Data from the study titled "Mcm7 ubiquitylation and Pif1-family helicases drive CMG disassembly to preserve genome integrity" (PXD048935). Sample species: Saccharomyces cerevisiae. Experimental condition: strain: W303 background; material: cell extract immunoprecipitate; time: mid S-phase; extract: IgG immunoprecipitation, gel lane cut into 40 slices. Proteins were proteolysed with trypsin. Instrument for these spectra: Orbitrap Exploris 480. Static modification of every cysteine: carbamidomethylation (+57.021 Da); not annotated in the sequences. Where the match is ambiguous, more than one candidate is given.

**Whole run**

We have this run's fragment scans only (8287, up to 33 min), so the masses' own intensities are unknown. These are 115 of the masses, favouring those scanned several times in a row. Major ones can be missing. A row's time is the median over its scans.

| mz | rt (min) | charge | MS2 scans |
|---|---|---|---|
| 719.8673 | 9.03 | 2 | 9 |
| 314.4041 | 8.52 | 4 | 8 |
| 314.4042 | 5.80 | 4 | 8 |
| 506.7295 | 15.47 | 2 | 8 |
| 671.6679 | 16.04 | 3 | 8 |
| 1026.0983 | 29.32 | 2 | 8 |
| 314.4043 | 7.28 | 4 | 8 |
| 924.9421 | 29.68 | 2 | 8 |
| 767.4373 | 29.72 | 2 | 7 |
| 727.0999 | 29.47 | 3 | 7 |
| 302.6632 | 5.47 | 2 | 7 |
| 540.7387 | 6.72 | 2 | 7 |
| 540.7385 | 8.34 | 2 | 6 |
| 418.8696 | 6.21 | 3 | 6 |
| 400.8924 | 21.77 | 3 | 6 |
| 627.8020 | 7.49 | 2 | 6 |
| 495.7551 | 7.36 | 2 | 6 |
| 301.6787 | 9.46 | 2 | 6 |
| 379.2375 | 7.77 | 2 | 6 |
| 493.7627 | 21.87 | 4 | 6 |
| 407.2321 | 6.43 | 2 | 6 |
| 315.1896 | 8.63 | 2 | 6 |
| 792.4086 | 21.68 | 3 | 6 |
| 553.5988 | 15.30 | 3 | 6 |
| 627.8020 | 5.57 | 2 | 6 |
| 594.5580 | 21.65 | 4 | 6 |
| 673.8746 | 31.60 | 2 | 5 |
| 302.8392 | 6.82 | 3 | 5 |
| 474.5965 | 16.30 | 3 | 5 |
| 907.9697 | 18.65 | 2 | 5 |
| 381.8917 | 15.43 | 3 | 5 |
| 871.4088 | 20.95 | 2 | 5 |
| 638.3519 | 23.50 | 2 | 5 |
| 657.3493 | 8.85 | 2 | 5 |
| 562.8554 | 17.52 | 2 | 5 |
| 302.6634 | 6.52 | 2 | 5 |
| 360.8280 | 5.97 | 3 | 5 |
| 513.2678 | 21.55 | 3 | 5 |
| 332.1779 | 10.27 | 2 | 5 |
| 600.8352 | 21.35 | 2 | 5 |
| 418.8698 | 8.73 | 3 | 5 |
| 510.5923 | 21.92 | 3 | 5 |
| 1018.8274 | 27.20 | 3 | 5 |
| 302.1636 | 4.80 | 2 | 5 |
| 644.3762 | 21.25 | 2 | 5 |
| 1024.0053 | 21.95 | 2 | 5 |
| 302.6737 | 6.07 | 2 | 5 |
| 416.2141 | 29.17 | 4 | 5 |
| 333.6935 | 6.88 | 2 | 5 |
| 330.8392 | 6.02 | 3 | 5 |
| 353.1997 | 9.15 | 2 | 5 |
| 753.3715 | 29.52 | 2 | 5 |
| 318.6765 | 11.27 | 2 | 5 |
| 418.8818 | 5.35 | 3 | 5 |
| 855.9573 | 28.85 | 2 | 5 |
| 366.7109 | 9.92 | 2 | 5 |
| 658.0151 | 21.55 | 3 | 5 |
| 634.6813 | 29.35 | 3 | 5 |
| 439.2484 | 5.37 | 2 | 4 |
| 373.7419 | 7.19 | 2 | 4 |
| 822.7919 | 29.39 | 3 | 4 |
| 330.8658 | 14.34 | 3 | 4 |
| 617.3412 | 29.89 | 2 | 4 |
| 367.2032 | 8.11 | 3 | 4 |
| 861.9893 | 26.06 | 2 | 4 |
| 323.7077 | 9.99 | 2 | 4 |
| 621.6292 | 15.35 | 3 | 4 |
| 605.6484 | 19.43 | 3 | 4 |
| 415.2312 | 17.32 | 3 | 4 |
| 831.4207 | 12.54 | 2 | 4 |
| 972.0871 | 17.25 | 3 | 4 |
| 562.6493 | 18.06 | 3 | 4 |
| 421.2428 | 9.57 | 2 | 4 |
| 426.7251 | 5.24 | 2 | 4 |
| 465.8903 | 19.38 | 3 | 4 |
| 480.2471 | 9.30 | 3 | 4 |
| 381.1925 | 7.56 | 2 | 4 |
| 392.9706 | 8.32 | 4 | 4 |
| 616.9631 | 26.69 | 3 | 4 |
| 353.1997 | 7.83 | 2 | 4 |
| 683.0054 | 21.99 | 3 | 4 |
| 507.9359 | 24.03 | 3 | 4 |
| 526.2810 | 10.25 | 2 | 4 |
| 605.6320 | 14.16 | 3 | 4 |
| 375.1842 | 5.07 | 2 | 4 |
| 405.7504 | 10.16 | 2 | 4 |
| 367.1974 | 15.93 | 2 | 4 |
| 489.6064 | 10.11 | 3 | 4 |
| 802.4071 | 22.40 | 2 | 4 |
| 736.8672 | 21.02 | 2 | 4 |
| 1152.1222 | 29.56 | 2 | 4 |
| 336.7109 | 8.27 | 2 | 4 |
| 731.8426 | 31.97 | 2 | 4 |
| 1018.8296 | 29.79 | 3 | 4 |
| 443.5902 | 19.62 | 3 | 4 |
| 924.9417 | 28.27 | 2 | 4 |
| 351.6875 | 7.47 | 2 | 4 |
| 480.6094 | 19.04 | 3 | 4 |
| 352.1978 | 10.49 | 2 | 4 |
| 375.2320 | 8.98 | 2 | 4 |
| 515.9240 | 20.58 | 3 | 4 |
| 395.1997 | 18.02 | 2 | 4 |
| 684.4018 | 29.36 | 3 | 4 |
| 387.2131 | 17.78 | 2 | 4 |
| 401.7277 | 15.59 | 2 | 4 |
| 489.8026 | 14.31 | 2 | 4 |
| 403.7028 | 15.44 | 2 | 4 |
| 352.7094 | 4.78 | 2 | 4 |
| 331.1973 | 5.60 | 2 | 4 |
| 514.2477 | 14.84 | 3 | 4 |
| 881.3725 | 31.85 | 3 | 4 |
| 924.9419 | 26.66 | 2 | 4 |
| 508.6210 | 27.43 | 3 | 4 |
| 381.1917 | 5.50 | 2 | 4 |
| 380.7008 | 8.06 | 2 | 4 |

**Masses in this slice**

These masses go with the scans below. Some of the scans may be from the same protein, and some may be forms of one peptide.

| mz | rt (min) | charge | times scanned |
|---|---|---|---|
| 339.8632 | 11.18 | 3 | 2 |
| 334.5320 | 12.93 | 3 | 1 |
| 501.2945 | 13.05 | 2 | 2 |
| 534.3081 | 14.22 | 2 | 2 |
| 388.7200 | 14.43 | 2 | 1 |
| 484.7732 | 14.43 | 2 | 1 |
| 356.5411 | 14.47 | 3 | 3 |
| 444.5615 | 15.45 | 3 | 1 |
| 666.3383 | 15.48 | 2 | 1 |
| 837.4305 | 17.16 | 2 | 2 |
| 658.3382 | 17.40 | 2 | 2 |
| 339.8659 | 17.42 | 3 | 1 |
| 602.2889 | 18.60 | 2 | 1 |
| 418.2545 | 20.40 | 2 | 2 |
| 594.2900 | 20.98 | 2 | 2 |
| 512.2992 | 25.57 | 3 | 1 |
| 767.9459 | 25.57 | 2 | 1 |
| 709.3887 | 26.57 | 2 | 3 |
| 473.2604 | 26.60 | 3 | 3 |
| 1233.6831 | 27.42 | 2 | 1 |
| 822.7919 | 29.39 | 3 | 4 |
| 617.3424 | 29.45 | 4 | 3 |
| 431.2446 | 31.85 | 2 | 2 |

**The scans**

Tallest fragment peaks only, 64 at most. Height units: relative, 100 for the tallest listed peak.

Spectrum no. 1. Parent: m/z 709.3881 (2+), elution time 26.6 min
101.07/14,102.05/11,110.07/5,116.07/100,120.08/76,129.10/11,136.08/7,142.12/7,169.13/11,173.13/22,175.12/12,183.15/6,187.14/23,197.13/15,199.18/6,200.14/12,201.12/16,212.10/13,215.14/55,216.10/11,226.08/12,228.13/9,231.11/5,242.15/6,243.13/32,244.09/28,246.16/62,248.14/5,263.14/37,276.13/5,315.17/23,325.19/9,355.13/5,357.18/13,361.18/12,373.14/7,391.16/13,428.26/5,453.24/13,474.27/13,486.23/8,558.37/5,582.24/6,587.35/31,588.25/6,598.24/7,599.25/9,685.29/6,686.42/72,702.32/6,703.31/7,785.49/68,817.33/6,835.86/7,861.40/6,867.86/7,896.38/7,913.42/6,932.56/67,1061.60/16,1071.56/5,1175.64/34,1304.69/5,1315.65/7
Top candidate: LENEFVVLLDAR
Match confidence: very strong
Could also be: n/a
Source protein: Cell division control protein 53 (CDC53, Q12018)
Annotated peaks:
y1 175.12
y2 246.16
y3 361.18
y4 474.27
y5 587.35
y6 686.42
y7 785.49
y8 932.56
y9 1061.60
y10 1175.64
y11 1304.69
b2 243.13
b3 357.18
b4 486.23
a2 215.14
EN-28 internal 216.10
EN-18 internal 226.08
EN internal 244.09
ENE-18 internal 355.13
ENE internal 373.14
NEF internal 391.16
Imm-E 102.05
Imm-F 120.08

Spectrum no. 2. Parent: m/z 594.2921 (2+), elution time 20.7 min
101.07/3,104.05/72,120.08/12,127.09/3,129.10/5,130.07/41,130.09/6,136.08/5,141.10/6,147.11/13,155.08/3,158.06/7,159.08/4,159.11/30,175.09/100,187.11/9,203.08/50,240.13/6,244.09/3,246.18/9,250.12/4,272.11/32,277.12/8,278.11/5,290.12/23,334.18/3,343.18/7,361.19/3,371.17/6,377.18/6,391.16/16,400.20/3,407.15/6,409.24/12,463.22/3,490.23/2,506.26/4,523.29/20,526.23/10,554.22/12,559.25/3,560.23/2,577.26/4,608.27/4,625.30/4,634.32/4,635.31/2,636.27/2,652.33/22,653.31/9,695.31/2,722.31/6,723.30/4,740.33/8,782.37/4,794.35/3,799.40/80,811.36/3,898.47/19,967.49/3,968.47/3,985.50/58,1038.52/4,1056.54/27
Top candidate: MASVFENYVK
Match confidence: very strong
Could also be: n/a
Source protein: Cell division control protein 53 (CDC53, Q12018)
Annotated peaks:
y1 147.11
y2 246.18
y3 409.24
y4 523.29
y5 652.33
y6 799.40
y6^2 400.20
y7 898.47
y8 985.50
y9 1056.54
b2 203.08
b3 290.12
y1-18 129.10
y1-17 130.09
y4-17 506.26
y5-18 634.32
y5-17 635.31
y6-17 782.37
y8-18 967.49
y8-17 968.47
y9-18 1038.52
b3-18 272.11
b4-18 371.17
a2 175.09
AS internal 159.08
SV-28 internal 159.11
SV internal 187.11
EN internal 244.09
NY-28 internal 250.12
FE internal 277.12
NY internal 278.11
SVF internal 334.18
NYV internal 377.18
FEN internal 391.16
SVFE internal 463.22
VFEN internal 490.23
FENY internal 554.22
Imm-M 104.05
Imm-F 120.08
Imm-Y 136.08

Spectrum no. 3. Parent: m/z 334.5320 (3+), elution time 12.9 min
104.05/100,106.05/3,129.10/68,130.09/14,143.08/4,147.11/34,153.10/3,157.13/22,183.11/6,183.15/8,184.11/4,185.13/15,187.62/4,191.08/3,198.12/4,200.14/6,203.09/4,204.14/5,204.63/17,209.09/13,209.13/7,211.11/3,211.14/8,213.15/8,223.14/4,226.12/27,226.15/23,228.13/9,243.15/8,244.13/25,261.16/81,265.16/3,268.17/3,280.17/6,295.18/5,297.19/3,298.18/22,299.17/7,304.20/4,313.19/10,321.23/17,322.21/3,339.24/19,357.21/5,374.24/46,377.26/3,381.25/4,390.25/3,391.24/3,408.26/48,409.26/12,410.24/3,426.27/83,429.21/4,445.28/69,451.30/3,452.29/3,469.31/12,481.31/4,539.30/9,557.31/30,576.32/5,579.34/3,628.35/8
Top candidate: KPLSMALNK
Match confidence: very strong
Could also be: n/a
Source protein: Cell division control protein 53 (CDC53, Q12018)
Annotated peaks:
y1 147.11
y2 261.16
y3 374.24
y3^2 187.62
y4 445.28
y4^2 223.14
y5 576.32
b2 226.15
b3 339.24
b4 426.27
b5 557.31
b6 628.35
y1-18 129.10
y1-17 130.09
y2-18 243.15
y2-17 244.13
y3-17 357.21
b2-17 209.13
b3-18 321.23
b3-17 322.21
b4-18 408.26
b4-18^2 204.63
b5-18 539.30
AL-28 internal 157.13
PL-28 internal 183.15
AL internal 185.13
LN-28 internal 200.14
MA internal 203.09
PL internal 211.14
LN internal 228.13
PLS-18 internal 280.17
PLS internal 298.18
PLSM internal 429.21
Imm-M 104.05

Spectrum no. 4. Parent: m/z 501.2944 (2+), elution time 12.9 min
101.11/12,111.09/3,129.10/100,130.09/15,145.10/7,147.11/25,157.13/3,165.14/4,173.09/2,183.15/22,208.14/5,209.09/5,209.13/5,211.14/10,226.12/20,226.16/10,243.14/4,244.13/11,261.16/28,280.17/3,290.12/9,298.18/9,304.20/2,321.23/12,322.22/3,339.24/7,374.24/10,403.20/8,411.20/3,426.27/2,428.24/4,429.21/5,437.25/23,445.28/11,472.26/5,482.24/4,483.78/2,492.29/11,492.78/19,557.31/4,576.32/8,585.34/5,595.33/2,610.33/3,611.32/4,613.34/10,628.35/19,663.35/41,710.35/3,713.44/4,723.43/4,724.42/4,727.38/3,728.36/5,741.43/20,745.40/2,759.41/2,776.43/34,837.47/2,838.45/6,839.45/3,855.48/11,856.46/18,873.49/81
Same neutral mass as scan 3, in a different charge state and at about the same time. Recurring here: scan 3's b4, b5, b6, y1, y2, y3, y4 and y5.
Top candidate: KPLSMALNK
Match confidence: very strong
Could also be: n/a
Source protein: Cell division control protein 53 (CDC53, Q12018)
Annotated peaks:
y1 147.11
y2 261.16
y3 374.24
y4 445.28
y5 576.32
y6 663.35
y7 776.43
y8 873.49
y8^2 437.25
b2 226.16
b3 339.24
b4 426.27
b5 557.31
b6 628.35
b7 741.43
b8 855.48
b8^2 428.24
y1-18 129.10
y1-17 130.09
y2-18 243.14
y2-17 244.13
y7-17 759.41
y8-17 856.46
b2-18 208.14
b2-17 209.13
b3-18 321.23
b3-17 322.22
b6-17 611.32
b7-18 723.43
b8-18 837.47
b8-17 838.45
a1 101.11
a7 713.44
p-18^2 492.29
p-17^2 492.78
PL-28 internal 183.15
PL internal 211.14
PLS-18 internal 280.17
SMA internal 290.12
PLS internal 298.18
LSMA internal 403.20
PLSM internal 429.21
PLSMAL internal 613.34

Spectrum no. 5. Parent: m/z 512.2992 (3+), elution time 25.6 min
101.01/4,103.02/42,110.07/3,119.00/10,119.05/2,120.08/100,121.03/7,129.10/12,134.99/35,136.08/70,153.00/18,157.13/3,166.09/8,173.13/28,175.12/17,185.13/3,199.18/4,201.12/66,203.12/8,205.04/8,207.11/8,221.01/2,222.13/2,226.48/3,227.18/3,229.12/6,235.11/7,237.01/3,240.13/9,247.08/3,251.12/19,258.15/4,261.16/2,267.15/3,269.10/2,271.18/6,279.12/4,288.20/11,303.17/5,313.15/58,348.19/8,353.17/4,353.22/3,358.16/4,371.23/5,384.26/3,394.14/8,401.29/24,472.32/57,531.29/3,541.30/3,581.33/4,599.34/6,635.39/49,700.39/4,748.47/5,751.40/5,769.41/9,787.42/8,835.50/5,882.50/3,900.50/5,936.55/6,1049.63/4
Top candidate: DIEKITSLYALIR
Match confidence: very strong
Could also be: n/a
Source protein: Cell division control protein 53 (CDC53, Q12018)
Annotated peaks:
y1 175.12
y2 288.20
y3 401.29
y4 472.32
y5 635.39
y6 748.47
y7 835.50
y8 936.55
y9 1049.63
b2 229.12
b3 358.16
b5 599.34
b6 700.39
b7 787.42
b8 900.50
y2-17 271.18
y3-17 384.26
b5-18 581.33
b7-18 769.41
b8-18 882.50
a2 201.12
AL-28 internal 157.13
AL internal 185.13
LI-28 internal 199.18
YA-28 internal 207.11
LI internal 227.18
YA internal 235.11
EK-18 internal 240.13
EK internal 258.15
LYA internal 348.19
IEK-18 internal 353.22
IEK internal 371.23
Imm-Y 136.08

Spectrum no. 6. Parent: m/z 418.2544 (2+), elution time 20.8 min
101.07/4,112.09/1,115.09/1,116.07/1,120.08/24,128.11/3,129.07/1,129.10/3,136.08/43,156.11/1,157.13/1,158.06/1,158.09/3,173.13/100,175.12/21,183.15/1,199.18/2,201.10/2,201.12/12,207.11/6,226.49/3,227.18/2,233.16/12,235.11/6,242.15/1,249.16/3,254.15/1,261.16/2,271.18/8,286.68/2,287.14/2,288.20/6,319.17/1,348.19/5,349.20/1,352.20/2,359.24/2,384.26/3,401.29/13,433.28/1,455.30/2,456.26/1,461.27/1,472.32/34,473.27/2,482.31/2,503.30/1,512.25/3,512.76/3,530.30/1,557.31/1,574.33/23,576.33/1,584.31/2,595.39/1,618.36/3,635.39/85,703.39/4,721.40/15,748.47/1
Against scan 5, the neutral mass is about 699.38 Da lighter. Recurring here: that scan's y1, y2, y3, y4, y5 and y6. Shifted by that mass: scan 5's b8 to 201.12 (b2 here).
Top candidate: SLYALIR
Match confidence: very strong
Could also be: n/a
Source protein: Cell division control protein 53 (CDC53, Q12018)
Annotated peaks:
y1 175.12
y2 288.20
y3 401.29
y4 472.32
y5 635.39
y6 748.47
b2 201.12
y1-17 158.09
y2-17 271.18
y3-17 384.26
y4-17 455.30
y5-17 618.36
a2 173.13
LI-28 internal 199.18
YA-28 internal 207.11
LI internal 227.18
YA internal 235.11
LYA internal 348.19
Imm-R-17 112.09
Imm-Y 136.08

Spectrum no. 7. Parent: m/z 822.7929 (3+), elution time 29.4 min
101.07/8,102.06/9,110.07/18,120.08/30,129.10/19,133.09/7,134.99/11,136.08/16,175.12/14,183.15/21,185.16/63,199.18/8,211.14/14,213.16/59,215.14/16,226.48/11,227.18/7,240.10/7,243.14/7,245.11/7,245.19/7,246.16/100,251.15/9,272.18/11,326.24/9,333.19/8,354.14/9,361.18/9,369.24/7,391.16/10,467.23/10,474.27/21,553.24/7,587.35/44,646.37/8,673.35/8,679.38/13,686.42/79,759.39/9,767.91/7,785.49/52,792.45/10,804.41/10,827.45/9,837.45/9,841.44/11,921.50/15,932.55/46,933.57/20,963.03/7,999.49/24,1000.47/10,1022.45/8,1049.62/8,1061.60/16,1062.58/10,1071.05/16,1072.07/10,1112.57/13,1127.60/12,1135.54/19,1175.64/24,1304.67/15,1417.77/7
Relative to scan 1, the neutral mass is about 1048.60 Da heavier. The peaks in common include scan 1's y4, y5, y6, y7, y8, y9, y10 and y11.
Top candidate: VLITDHIEKLENEFVVLLDAR
Match confidence: very strong
Could also be: n/a
Source protein: Cell division control protein 53 (CDC53, Q12018)
Annotated peaks:
y1 175.12
y2 246.16
y3 361.18
y4 474.27
y5 587.35
y6 686.42
y7 785.49
y8 932.55
y9 1061.60
y10 1175.64
y11 1304.67
y12 1417.77
y16^2 963.03
y18^2 1071.05
y19^2 1127.60
b2 213.16
b3 326.24
b6 679.38
b7 792.45
b8 921.50
b11^2 646.37
b13^2 767.91
b14^2 841.44
b13-17^2 759.39
a2 185.16
LI-28 internal 199.18
IT internal 215.14
LI internal 227.18
IE internal 243.14
HI internal 251.15
TDH internal 354.14
NEF internal 391.16
ITDH internal 467.23
Imm-E 102.06
Imm-H 110.07
Imm-F 120.08

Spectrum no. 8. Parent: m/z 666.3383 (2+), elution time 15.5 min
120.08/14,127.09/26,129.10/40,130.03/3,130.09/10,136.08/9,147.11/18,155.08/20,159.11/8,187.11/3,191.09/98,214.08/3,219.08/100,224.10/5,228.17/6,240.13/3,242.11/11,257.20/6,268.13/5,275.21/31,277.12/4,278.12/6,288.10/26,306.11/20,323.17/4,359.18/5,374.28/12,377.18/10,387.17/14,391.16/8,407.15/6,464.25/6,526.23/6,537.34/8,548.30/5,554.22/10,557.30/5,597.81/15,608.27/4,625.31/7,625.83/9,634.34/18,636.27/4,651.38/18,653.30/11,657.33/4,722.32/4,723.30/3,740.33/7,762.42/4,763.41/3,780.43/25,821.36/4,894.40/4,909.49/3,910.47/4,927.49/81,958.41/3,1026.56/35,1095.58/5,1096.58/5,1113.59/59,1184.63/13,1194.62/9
Top candidate: M(+15.99)ASVFENYVKK
Match confidence: very strong
Could also be: n/a
Source protein: Cell division control protein 53 (CDC53, Q12018)
Annotated peaks:
y1 147.11
y2 275.21
y3 374.28
y4 537.34
y5 651.38
y6 780.43
y7 927.49
y7^2 464.25
y8 1026.56
y9 1113.59
y9^2 557.30
y10 1184.63
b2 219.08
b3 306.11
b8 958.41
y1-18 129.10
y1-17 130.09
y2-18 257.20
y6-18 762.42
y7-18 909.49
y7-17 910.47
y9-18 1095.58
y9-17 1096.58
y9-18^2 548.30
b2-64 155.08
b3-64 242.11
b3-18 288.10
b4-18 387.17
b8-64 894.40
a2 191.09
a3 278.12
p-64^2 634.34
p-18^2 657.33
SV-28 internal 159.11
SV internal 187.11
VK internal 228.17
FE internal 277.12
NYV internal 377.18
FEN internal 391.16
ENY internal 407.15
FENY internal 554.22
Imm-F 120.08
Imm-Y 136.08

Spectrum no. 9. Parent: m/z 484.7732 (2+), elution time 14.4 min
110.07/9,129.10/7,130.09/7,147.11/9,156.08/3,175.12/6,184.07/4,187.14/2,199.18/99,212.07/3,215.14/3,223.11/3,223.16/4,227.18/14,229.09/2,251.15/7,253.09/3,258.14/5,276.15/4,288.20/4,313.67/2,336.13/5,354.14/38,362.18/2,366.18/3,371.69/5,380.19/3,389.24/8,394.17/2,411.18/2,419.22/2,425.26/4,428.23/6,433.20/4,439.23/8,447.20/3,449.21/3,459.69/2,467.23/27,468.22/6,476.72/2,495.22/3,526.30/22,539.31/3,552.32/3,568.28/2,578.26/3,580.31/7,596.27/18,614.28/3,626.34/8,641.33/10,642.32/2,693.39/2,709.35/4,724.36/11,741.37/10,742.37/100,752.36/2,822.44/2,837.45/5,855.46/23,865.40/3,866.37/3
Top candidate: LITDHIEK
Match confidence: very strong
Could also be: n/a
Source protein: Cell division control protein 53 (CDC53, Q12018)
Annotated peaks:
y1 147.11
y2 276.15
y3 389.24
y4 526.30
y5 641.33
y6 742.37
y6^2 371.69
y7 855.46
y7^2 428.23
b2 227.18
b5 580.31
b6 693.39
b7 822.44
y1-18 129.10
y1-17 130.09
y2-18 258.14
y6-18 724.36
y7-18 837.45
y7-18^2 419.22
a2 199.18
IT-28 internal 187.14
IT internal 215.14
HI-28 internal 223.16
HI internal 251.15
DH internal 253.09
TDH-18 internal 336.13
TDH internal 354.14
HIE-18 internal 362.18
DHI internal 366.18
HIE internal 380.19
ITDH internal 467.23
DHIE internal 495.22
Imm-H 110.07

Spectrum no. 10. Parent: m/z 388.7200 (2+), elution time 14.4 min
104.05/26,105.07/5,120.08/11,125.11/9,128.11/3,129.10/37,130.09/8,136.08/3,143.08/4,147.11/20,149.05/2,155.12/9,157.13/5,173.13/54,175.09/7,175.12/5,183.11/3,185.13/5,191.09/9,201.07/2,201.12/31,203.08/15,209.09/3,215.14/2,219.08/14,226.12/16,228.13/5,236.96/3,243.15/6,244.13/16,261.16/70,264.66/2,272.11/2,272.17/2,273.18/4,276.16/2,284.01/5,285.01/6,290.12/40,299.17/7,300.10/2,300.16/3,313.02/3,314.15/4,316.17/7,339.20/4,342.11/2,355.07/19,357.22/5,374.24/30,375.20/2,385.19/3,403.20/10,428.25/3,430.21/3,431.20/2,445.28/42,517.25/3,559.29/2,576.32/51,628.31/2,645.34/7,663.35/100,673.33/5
Against scan 3, the neutral mass is about 225.15 Da lighter. Recurring here: that scan's y1, y2, y3, y4 and y5. Shifted by that mass: that scan's b4 to 201.12 (b2 here), b6 to 403.20 (b4 here).
Top candidate: LSMALNK
Match confidence: very strong
Could also be: n/a
Source protein: Cell division control protein 53 (CDC53, Q12018)
Annotated peaks:
y1 147.11
y2 261.16
y3 374.24
y4 445.28
y5 576.32
y6 663.35
b2 201.12
b4 403.20
y1-18 129.10
y1-17 130.09
y2-18 243.15
y2-17 244.13
y3-17 357.22
y4-17 428.25
y5-17 559.29
y6-18 645.34
b2-18 183.11
b3-18 314.15
b4-18 385.19
a2 173.13
AL-28 internal 157.13
MA-28 internal 175.09
AL internal 185.13
SM-28 internal 191.09
SM-18 internal 201.07
MA internal 203.08
SM internal 219.08
LN internal 228.13
SMA-18 internal 272.11
SMA internal 290.12
ALN internal 299.17
MAL internal 316.17
MALN internal 430.21
Imm-M 104.05

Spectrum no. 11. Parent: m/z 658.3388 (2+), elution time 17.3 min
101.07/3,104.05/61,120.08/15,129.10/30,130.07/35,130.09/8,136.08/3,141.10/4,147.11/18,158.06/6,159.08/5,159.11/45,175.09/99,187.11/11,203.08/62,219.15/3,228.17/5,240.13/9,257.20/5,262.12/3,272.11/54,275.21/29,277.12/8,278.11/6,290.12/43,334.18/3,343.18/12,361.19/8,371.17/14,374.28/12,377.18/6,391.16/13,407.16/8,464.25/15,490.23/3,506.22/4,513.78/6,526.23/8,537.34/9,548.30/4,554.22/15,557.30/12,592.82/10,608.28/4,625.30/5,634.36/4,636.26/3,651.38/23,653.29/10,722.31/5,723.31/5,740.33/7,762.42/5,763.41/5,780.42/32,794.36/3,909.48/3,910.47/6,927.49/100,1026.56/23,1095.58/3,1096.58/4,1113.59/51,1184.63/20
Against scan 8, the neutral mass is about 16.00 Da lighter. Shared peaks include scan 8's y5, y6, y7, y7^2, y8, y9, y9^2 and y10. Moved by the same mass: that scan's b2 to 203.08, b3 to 290.12.
Top candidate: MASVFENYVKK
Match confidence: very strong
Could also be: n/a
Source protein: Cell division control protein 53 (CDC53, Q12018)
Annotated peaks:
y1 147.11
y2 275.21
y3 374.28
y4 537.34
y5 651.38
y6 780.42
y7 927.49
y7^2 464.25
y8 1026.56
y8^2 513.78
y9 1113.59
y9^2 557.30
y10 1184.63
y10^2 592.82
b2 203.08
b3 290.12
y1-18 129.10
y1-17 130.09
y2-18 257.20
y5-17 634.36
y7-18 909.48
y7-17 910.47
y9-18 1095.58
y9-17 1096.58
y9-18^2 548.30
b3-18 272.11
b4-18 371.17
a2 175.09
a3 262.12
AS internal 159.08
SV-28 internal 159.11
SV internal 187.11
VK internal 228.17
FE internal 277.12
NY internal 278.11
SVF internal 334.18
NYV internal 377.18
FEN internal 391.16
ENY internal 407.16
VFEN internal 490.23
FENY internal 554.22
Imm-M 104.05
Imm-F 120.08
Imm-Y 136.08

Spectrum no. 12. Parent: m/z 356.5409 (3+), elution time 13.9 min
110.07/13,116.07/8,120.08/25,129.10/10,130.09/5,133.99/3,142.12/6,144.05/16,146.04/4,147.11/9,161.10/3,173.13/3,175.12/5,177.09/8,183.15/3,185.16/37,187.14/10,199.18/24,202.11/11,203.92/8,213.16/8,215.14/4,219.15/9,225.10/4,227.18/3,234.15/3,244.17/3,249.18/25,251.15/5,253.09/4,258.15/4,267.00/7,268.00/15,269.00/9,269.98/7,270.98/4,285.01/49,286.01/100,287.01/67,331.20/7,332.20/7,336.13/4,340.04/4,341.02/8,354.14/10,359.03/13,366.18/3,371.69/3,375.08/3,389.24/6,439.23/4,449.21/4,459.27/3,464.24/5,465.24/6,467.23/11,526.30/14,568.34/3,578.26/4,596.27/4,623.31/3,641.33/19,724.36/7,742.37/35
Compared with scan 9, the neutral mass is about 99.07 Da heavier. Recurring here: scan 9's y1, y3, y4, y5, y6 and y6^2.
Top candidate: VLITDHIEK
Match confidence: very strong
Could also be: n/a
Source protein: Cell division control protein 53 (CDC53, Q12018)
Annotated peaks:
y1 147.11
y3 389.24
y4 526.30
y5 641.33
y6 742.37
y6^2 371.69
b2 213.16
y1-18 129.10
y1-17 130.09
y2-18 258.15
y5-18 623.31
y6-18 724.36
a2 185.16
TDH-18 internal 336.13
TDH internal 354.14
DHI internal 366.18
ITDH internal 467.23
Imm-H 110.07

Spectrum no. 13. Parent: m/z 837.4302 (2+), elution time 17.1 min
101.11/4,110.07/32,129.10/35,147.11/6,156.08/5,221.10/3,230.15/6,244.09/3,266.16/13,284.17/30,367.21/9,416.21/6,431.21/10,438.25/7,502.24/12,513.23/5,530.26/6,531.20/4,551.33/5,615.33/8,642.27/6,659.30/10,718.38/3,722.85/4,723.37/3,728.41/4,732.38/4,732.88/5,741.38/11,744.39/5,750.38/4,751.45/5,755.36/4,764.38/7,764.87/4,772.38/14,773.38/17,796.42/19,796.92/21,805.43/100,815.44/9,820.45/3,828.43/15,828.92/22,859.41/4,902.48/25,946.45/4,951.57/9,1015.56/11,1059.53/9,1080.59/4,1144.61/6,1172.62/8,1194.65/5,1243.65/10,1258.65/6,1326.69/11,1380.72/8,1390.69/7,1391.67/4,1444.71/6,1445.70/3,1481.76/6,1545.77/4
Top candidate: KTGENEISSLLAM(+15.99)HK
Match confidence: very strong
Could also be: n/a
Source protein: Cell division control protein 53 (CDC53, Q12018)
Annotated peaks:
y1 147.11
y2 284.17
y3 431.21
y4 502.24
y5 615.33
y6 728.41
y7 815.44
y8 902.48
y9 1015.56
y10 1144.61
y11 1258.65
y13 1444.71
y13^2 722.85
y14 1545.77
y14^2 773.38
b2 230.15
b4 416.21
b5 530.26
b6 659.30
b7 772.38
b8 859.41
b9 946.45
b10 1059.53
b11 1172.62
b12 1243.65
b13 1390.69
b14^2 764.38
y1-18 129.10
y2-18 266.16
y3-64 367.21
y4-64 438.25
y5-64 551.33
y9-64 951.57
y11-64 1194.65
y13-64 1380.72
y14-64 1481.76
y14-64^2 741.38
y14-17^2 764.87
b5-17 513.23
b6-17 642.27
b7-17 755.36
b13-64 1326.69
a1 101.11
a7 744.39
p-64^2 805.43
p-18^2 828.43
p-17^2 828.92
EN internal 244.09
Imm-H 110.07

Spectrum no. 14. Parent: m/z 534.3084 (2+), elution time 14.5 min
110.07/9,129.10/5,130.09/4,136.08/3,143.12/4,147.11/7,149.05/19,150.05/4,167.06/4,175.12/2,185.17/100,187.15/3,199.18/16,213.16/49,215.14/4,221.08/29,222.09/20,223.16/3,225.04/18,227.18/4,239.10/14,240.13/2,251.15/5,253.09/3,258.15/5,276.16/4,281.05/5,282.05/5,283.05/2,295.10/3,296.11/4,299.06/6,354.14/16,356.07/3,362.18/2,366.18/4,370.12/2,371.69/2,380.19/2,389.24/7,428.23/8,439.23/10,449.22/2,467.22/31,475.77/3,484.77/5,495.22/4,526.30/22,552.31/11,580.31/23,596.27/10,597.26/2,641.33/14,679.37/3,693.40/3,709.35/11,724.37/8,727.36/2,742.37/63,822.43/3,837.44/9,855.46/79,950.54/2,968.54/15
Same neutral mass as scan 12, in a different charge state. Shared peaks include scan 12's b2, y1, y3, y4, y5, y6 and y6^2.
Top candidate: VLITDHIEK
Match confidence: very strong
Could also be: n/a
Source protein: Cell division control protein 53 (CDC53, Q12018)
Annotated peaks:
y1 147.11
y2 276.16
y3 389.24
y4 526.30
y5 641.33
y6 742.37
y6^2 371.69
y7 855.46
y7^2 428.23
y8 968.54
y8^2 484.77
b2 213.16
b6 679.37
y1-18 129.10
y1-17 130.09
y2-18 258.15
y6-18 724.37
y7-18 837.44
y8-18 950.54
y8-18^2 475.77
a2 185.17
IT-28 internal 187.15
LI-28 internal 199.18
IT internal 215.14
HI-28 internal 223.16
LI internal 227.18
HI internal 251.15
DH internal 253.09
TDH internal 354.14
HIE-18 internal 362.18
DHI internal 366.18
HIE internal 380.19
ITDH internal 467.22
DHIE internal 495.22
Imm-H 110.07

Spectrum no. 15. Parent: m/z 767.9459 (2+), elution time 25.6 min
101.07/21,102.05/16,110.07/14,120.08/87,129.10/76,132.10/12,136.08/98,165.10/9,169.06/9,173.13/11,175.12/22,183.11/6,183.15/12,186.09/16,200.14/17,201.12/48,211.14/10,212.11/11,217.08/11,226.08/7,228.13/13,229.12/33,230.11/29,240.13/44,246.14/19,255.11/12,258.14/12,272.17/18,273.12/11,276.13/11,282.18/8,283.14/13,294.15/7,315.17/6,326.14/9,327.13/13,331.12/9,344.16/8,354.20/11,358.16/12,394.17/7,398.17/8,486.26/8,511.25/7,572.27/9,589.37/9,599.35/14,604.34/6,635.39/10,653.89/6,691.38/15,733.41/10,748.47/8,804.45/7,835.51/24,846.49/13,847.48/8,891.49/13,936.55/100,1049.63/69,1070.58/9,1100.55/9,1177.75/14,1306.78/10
Same neutral mass as scan 5, at another charge and at about the same time. Recurring here: scan 5's b3, b5, y1, y5, y6, y7, y8 and y9.
Top candidate: DIEKITSLYALIR
Match confidence: very strong
Could also be: n/a
Source protein: Cell division control protein 53 (CDC53, Q12018)
Annotated peaks:
y1 175.12
y5 635.39
y6 748.47
y7 835.51
y8 936.55
y9 1049.63
y10 1177.75
y10^2 589.37
y11 1306.78
y11^2 653.89
b2 229.12
b3 358.16
b4 486.26
b5 599.35
a2 201.12
EK-18 internal 240.13
EK internal 258.14
Imm-E 102.05
Imm-Y 136.08

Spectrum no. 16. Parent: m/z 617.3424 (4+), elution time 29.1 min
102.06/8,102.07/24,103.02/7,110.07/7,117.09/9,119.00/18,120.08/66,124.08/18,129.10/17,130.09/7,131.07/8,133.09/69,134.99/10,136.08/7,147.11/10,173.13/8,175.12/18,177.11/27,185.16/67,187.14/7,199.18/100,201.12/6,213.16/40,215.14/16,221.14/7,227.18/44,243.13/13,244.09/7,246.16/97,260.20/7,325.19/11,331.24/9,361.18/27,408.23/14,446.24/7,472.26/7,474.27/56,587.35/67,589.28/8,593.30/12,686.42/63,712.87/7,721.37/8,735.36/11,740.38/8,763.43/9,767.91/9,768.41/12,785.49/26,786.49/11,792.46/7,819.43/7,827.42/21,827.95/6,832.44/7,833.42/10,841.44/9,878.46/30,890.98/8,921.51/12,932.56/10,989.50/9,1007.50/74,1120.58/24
The same neutral mass as scan 7, in a different charge state and at about the same time. Shared peaks include scan 7's y1, y2, y3, y4, y5, y6, y7 and y8.
Top candidate: VLITDHIEKLENEFVVLLDAR
Match confidence: very strong
Could also be: n/a
Source protein: Cell division control protein 53 (CDC53, Q12018)
Annotated peaks:
y1 175.12
y2 246.16
y3 361.18
y4 474.27
y5 587.35
y6 686.42
y7 785.49
y8 932.56
b2 213.16
b7 792.46
b8 921.51
b13^2 767.91
b14^2 841.44
b15^2 890.98
b14-18^2 832.44
a2 185.16
IT-28 internal 187.14
IT internal 215.14
IE internal 243.13
EN internal 244.09
Imm-E 102.06
Imm-H 110.07
Imm-F 120.08
b13^2 13C 768.41
Probable second peptide in the scan: ILEDDFAVALK, 2+, precursor 617.34. Ions: y1 147.11, b2 227.18, y2 260.20, y3 331.24, y7 763.43, y8 878.46, y9 1007.50

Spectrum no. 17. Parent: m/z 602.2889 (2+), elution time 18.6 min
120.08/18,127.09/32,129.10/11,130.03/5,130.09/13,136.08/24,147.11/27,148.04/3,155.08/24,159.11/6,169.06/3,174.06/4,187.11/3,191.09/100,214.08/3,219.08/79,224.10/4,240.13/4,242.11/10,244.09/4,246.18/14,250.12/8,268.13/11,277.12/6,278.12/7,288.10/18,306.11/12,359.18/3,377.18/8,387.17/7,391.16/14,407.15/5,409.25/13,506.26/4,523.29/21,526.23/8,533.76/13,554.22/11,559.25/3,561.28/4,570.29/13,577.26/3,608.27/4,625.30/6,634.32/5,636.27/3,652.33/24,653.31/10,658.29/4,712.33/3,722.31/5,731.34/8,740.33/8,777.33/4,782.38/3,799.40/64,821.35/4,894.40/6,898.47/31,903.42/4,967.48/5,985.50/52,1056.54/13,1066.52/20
Compared with scan 2, the neutral mass is about 15.99 Da heavier. Recurring here: that scan's y2, y3, y4, y5, y6, y7, y8 and y9. Shifted by that mass: scan 2's b2 to 219.08, b3 to 306.11.
Top candidate: M(+15.99)ASVFENYVK
Match confidence: very strong
Could also be: n/a
Source protein: Cell division control protein 53 (CDC53, Q12018)
Annotated peaks:
y1 147.11
y2 246.18
y3 409.25
y4 523.29
y5 652.33
y6 799.40
y7 898.47
y8 985.50
y9 1056.54
b2 219.08
b3 306.11
y1-18 129.10
y1-17 130.09
y5-18 634.32
y6-17 782.38
y8-18 967.48
b2-64 155.08
b3-64 242.11
b3-18 288.10
b4-18 387.17
b7-64 731.34
b7-18 777.33
b8-64 894.40
a2 191.09
a3 278.12
p-64^2 570.29
SV-28 internal 159.11
SV internal 187.11
EN internal 244.09
FE internal 277.12
NYV internal 377.18
FEN internal 391.16
FENY internal 554.22
Imm-F 120.08
Imm-Y 136.08

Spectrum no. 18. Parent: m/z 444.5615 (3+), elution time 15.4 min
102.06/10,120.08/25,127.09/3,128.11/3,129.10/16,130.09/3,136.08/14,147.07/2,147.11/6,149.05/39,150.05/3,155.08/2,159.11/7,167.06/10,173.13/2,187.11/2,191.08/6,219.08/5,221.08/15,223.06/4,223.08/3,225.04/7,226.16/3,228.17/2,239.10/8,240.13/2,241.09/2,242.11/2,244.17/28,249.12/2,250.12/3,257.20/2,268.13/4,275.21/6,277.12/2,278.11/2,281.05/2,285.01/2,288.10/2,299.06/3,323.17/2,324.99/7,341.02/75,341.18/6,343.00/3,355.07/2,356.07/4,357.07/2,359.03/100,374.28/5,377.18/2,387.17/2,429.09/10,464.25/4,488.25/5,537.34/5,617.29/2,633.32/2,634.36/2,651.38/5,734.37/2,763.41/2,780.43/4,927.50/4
Same neutral mass as scan 8, at another charge and at about the same time. Shared peaks include scan 8's y1, y2, y3, y4, y5, y6, y7 and y7^2.
Top candidate: M(+15.99)ASVFENYVKK
Match confidence: very strong
Could also be: n/a
Source protein: Cell division control protein 53 (CDC53, Q12018)
Annotated peaks:
y1 147.11
y2 275.21
y3 374.28
y4 537.34
y5 651.38
y6 780.43
y7 927.50
y7^2 464.25
b2 219.08
y1-18 129.10
y1-17 130.09
y2-18 257.20
y5-17 634.36
b2-64 155.08
b3-64 242.11
b3-18 288.10
b4-64 341.18
b4-18 387.17
b5-64 488.25
b6-64 617.29
a2 191.08
a3 278.11
Imm-E 102.06
Imm-F 120.08
Imm-Y 136.08

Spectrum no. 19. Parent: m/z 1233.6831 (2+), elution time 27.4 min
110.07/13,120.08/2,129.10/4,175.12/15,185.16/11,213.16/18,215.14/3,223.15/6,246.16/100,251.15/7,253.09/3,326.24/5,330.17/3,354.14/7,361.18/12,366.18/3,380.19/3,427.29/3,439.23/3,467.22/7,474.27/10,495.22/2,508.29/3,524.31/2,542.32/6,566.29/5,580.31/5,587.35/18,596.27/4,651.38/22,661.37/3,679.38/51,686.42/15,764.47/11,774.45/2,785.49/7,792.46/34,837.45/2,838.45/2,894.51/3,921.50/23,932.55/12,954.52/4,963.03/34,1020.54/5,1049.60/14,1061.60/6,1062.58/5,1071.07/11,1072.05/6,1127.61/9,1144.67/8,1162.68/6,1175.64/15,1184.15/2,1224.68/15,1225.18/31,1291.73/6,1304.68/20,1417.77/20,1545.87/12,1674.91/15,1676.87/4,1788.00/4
Same neutral mass as scan 7, in a different charge state, but 2 min earlier. Shared peaks include scan 7's y8, y9, y10, y11, y12, y16^2, y18^2 and y19^2.
Top candidate: VLITDHIEKLENEFVVLLDAR
Match confidence: very strong
Could also be: n/a
Source protein: Cell division control protein 53 (CDC53, Q12018)
Annotated peaks:
y1 175.12
y2 246.16
y3 361.18
y4 474.27
y5 587.35
y6 686.42
y7 785.49
y8 932.55
y9 1061.60
y10 1175.64
y11 1304.68
y12 1417.77
y13 1545.87
y14 1674.91
y15 1788.00
y15^2 894.51
y16^2 963.03
y17^2 1020.54
y18^2 1071.07
y19^2 1127.61
y20^2 1184.15
b2 213.16
b3 326.24
b4 427.29
b5 542.32
b6 679.38
b7 792.46
b8 921.50
b9 1049.60
b10 1162.68
b11 1291.73
y16-17^2 954.52
b5-18 524.31
b6-18 661.37
b7-18 774.45
b10-18 1144.67
a2 185.16
a6 651.38
a7 764.47
p-18^2 1224.68
p-17^2 1225.18
IT internal 215.14
HI-28 internal 223.15
HI internal 251.15
DH internal 253.09
ITD internal 330.17
TDH internal 354.14
DHI internal 366.18
HIE internal 380.19
ITDH internal 467.22
DHIE internal 495.22
HIEK internal 508.29
Imm-H 110.07
Imm-F 120.08

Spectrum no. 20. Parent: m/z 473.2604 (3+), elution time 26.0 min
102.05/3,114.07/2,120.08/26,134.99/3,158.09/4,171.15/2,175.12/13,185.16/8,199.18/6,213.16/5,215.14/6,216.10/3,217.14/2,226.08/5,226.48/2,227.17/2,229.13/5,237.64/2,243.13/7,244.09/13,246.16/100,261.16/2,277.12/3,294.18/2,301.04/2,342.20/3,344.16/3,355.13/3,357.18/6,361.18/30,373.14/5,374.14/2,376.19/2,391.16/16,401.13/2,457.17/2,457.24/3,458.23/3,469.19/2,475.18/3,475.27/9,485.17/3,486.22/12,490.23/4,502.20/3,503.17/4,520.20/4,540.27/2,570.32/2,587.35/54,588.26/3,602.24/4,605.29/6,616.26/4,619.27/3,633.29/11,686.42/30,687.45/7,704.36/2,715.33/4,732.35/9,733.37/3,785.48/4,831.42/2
Same neutral mass as scan 1, in a different charge state. Recurring here: that scan's b3, b4, y1, y2, y3, y5, y6 and y7.
Top candidate: LENEFVVLLDAR
Match confidence: very strong
Could also be: n/a
Source protein: Cell division control protein 53 (CDC53, Q12018)
Annotated peaks:
y1 175.12
y2 246.16
y3 361.18
y4^2 237.64
y5 587.35
y5^2 294.18
y6 686.42
y7 785.48
b2 243.13
b3 357.18
b4 486.22
b5 633.29
b6 732.35
b7 831.42
y1-17 158.09
y2-17 229.13
y3-17 344.16
y4-17 457.24
y5-17 570.32
b4-17 469.19
b5-17 616.26
b6-17 715.33
a2 215.14
a4 458.23
a5 605.29
a6 704.36
VL-28 internal 185.16
LL-28 internal 199.18
VL internal 213.16
EN-28 internal 216.10
EN-18 internal 226.08
LL internal 227.17
EN internal 244.09
EF internal 277.12
LLD internal 342.20
EFV internal 376.19
NEF internal 391.16
NEFV internal 490.23
ENEF internal 520.20
Imm-E 102.05
Imm-F 120.08

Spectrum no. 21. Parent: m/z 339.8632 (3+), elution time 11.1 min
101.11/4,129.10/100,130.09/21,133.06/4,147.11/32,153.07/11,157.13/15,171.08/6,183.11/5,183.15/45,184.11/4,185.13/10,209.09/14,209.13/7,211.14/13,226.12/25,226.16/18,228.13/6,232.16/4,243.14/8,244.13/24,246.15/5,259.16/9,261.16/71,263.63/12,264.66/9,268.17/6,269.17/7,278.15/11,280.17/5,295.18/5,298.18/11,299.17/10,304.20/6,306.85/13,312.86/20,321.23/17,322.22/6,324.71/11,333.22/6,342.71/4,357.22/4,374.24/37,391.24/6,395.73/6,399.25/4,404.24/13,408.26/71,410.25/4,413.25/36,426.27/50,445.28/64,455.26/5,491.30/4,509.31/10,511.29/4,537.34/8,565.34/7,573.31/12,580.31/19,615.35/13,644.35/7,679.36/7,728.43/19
Relative to scan 4, this peptide measures about 15.99 Da heavier. The peaks in common include scan 4's b2, b4, y1, y2, y3 and y4. Moved by the same mass: that scan's b5 to 573.31, b6 to 644.35.
Top candidate: KPLSM(+15.99)ALNK
Match confidence: very strong
Could also be: n/a
Source protein: Cell division control protein 53 (CDC53, Q12018)
Annotated peaks:
y1 147.11
y2 261.16
y3 374.24
y4 445.28
b2 226.16
b4 426.27
b5 573.31
b6 644.35
y1-18 129.10
y1-17 130.09
y2-18 243.14
y2-17 244.13
y3-17 357.22
y6-64 615.35
y7-64 728.43
b2-17 209.13
b3-18 321.23
b3-17 322.22
b4-18 408.26
b5-64 509.31
b5-18^2 278.15
a1 101.11
AL-28 internal 157.13
PL-28 internal 183.15
AL internal 185.13
PL internal 211.14
LN internal 228.13
PLS-18 internal 280.17
PLS internal 298.18
ALN internal 299.17

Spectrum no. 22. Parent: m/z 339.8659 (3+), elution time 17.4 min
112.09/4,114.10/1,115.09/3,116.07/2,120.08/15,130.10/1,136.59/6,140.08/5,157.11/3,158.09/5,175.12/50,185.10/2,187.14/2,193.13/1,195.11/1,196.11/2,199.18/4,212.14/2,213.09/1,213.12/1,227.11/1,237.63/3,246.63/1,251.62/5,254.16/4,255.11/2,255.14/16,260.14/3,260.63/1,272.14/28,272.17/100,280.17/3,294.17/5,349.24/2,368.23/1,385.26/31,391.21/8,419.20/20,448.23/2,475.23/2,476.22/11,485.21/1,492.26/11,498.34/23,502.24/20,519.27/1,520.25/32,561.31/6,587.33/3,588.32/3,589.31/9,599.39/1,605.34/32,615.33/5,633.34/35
Top candidate: RDFTLIPR
Match confidence: very strong
Could also be: n/a
Source protein: Cell division control protein 53 (CDC53, Q12018)
Annotated peaks:
y1 175.12
y2 272.17
y2^2 136.59
y3 385.26
y3^2 193.13
y4 498.34
y5 599.39
b2 272.14
b3 419.20
b4 520.25
b4^2 260.63
b5 633.34
y1-18 157.11
y1-17 158.09
y2-18 254.16
y2-17 255.14
y3-17 368.23
b2-17 255.11
b4-18 502.24
b4-18^2 251.62
b5-18 615.33
a3 391.21
a4 492.26
a5 605.34
Imm-R-17 112.09
Imm-F 120.08

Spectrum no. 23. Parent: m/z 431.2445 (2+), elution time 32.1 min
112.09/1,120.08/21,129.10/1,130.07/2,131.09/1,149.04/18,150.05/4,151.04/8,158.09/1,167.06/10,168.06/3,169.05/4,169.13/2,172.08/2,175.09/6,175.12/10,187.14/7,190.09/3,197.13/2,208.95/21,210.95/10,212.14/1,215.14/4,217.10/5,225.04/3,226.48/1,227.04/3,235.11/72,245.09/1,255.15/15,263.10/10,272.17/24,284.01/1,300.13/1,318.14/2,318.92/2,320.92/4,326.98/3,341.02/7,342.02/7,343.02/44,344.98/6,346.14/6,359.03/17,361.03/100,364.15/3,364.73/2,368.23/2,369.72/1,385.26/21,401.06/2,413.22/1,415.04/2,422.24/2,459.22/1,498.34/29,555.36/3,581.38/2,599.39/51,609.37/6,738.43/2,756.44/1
Compared with scan 22, this peptide measures about 156.10 Da lighter. Shared peaks include scan 22's y1, y2, y3, y4 and y5. Moved by the same mass: scan 22's b3 to 263.10 (b2 here), b4 to 364.15 (b3 here).
Top candidate: DFTLIPR
Match confidence: very strong
Could also be: n/a
Source protein: Cell division control protein 53 (CDC53, Q12018)
Annotated peaks:
y1 175.12
y2 272.17
y3 385.26
y4 498.34
y5 599.39
b2 263.10
b3 364.15
y1-17 158.09
y2-17 255.15
y3-17 368.23
y5-18 581.38
y6-18^2 364.73
b2-18 245.09
b3-18 346.14
b4-18 459.22
a2 235.11
p-18^2 422.24
TL-28 internal 187.14
TL-18 internal 197.13
TL internal 215.14
Imm-R-17 112.09
Imm-F 120.08

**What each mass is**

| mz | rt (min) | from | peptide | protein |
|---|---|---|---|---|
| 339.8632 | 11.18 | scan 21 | KPLSM(+15.99)ALNK | CDC53 |
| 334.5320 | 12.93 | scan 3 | KPLSMALNK | CDC53 |
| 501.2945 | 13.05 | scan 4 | KPLSMALNK | CDC53 |
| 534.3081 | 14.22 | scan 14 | VLITDHIEK | CDC53 |
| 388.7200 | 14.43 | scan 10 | LSMALNK | CDC53 |
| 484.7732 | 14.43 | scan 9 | LITDHIEK | CDC53 |
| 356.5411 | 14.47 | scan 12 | VLITDHIEK | CDC53 |
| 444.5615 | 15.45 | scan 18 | M(+15.99)ASVFENYVKK | CDC53 |
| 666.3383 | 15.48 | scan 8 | M(+15.99)ASVFENYVKK | CDC53 |
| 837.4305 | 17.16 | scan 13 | KTGENEISSLLAM(+15.99)HK | CDC53 |
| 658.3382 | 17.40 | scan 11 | MASVFENYVKK | CDC53 |
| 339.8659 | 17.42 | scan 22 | RDFTLIPR | CDC53 |
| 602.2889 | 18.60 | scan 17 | M(+15.99)ASVFENYVK | CDC53 |
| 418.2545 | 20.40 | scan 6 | SLYALIR | CDC53 |
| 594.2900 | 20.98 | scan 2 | MASVFENYVK | CDC53 |
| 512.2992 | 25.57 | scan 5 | DIEKITSLYALIR | CDC53 |
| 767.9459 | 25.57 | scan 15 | DIEKITSLYALIR | CDC53 |
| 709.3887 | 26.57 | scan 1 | LENEFVVLLDAR | CDC53 |
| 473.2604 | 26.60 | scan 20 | LENEFVVLLDAR | CDC53 |
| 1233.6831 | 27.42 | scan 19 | VLITDHIEKLENEFVVLLDAR | CDC53 |
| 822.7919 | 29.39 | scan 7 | VLITDHIEKLENEFVVLLDAR | CDC53 |
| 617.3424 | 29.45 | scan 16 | VLITDHIEKLENEFVVLLDAR | CDC53 |
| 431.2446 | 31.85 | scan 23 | DFTLIPR | CDC53 |

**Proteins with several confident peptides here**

- Scans 1, 2, 3, 4, 5, 6, 7, 8, 9, 10, 11, 12, 13, 14, 15, 16, 17, 18, 19, 20, 21, 22 and 23: 13 peptides of Cell division control protein 53 (CDC53, Q12018). These scans cover residues 277-352 of its 815 residues.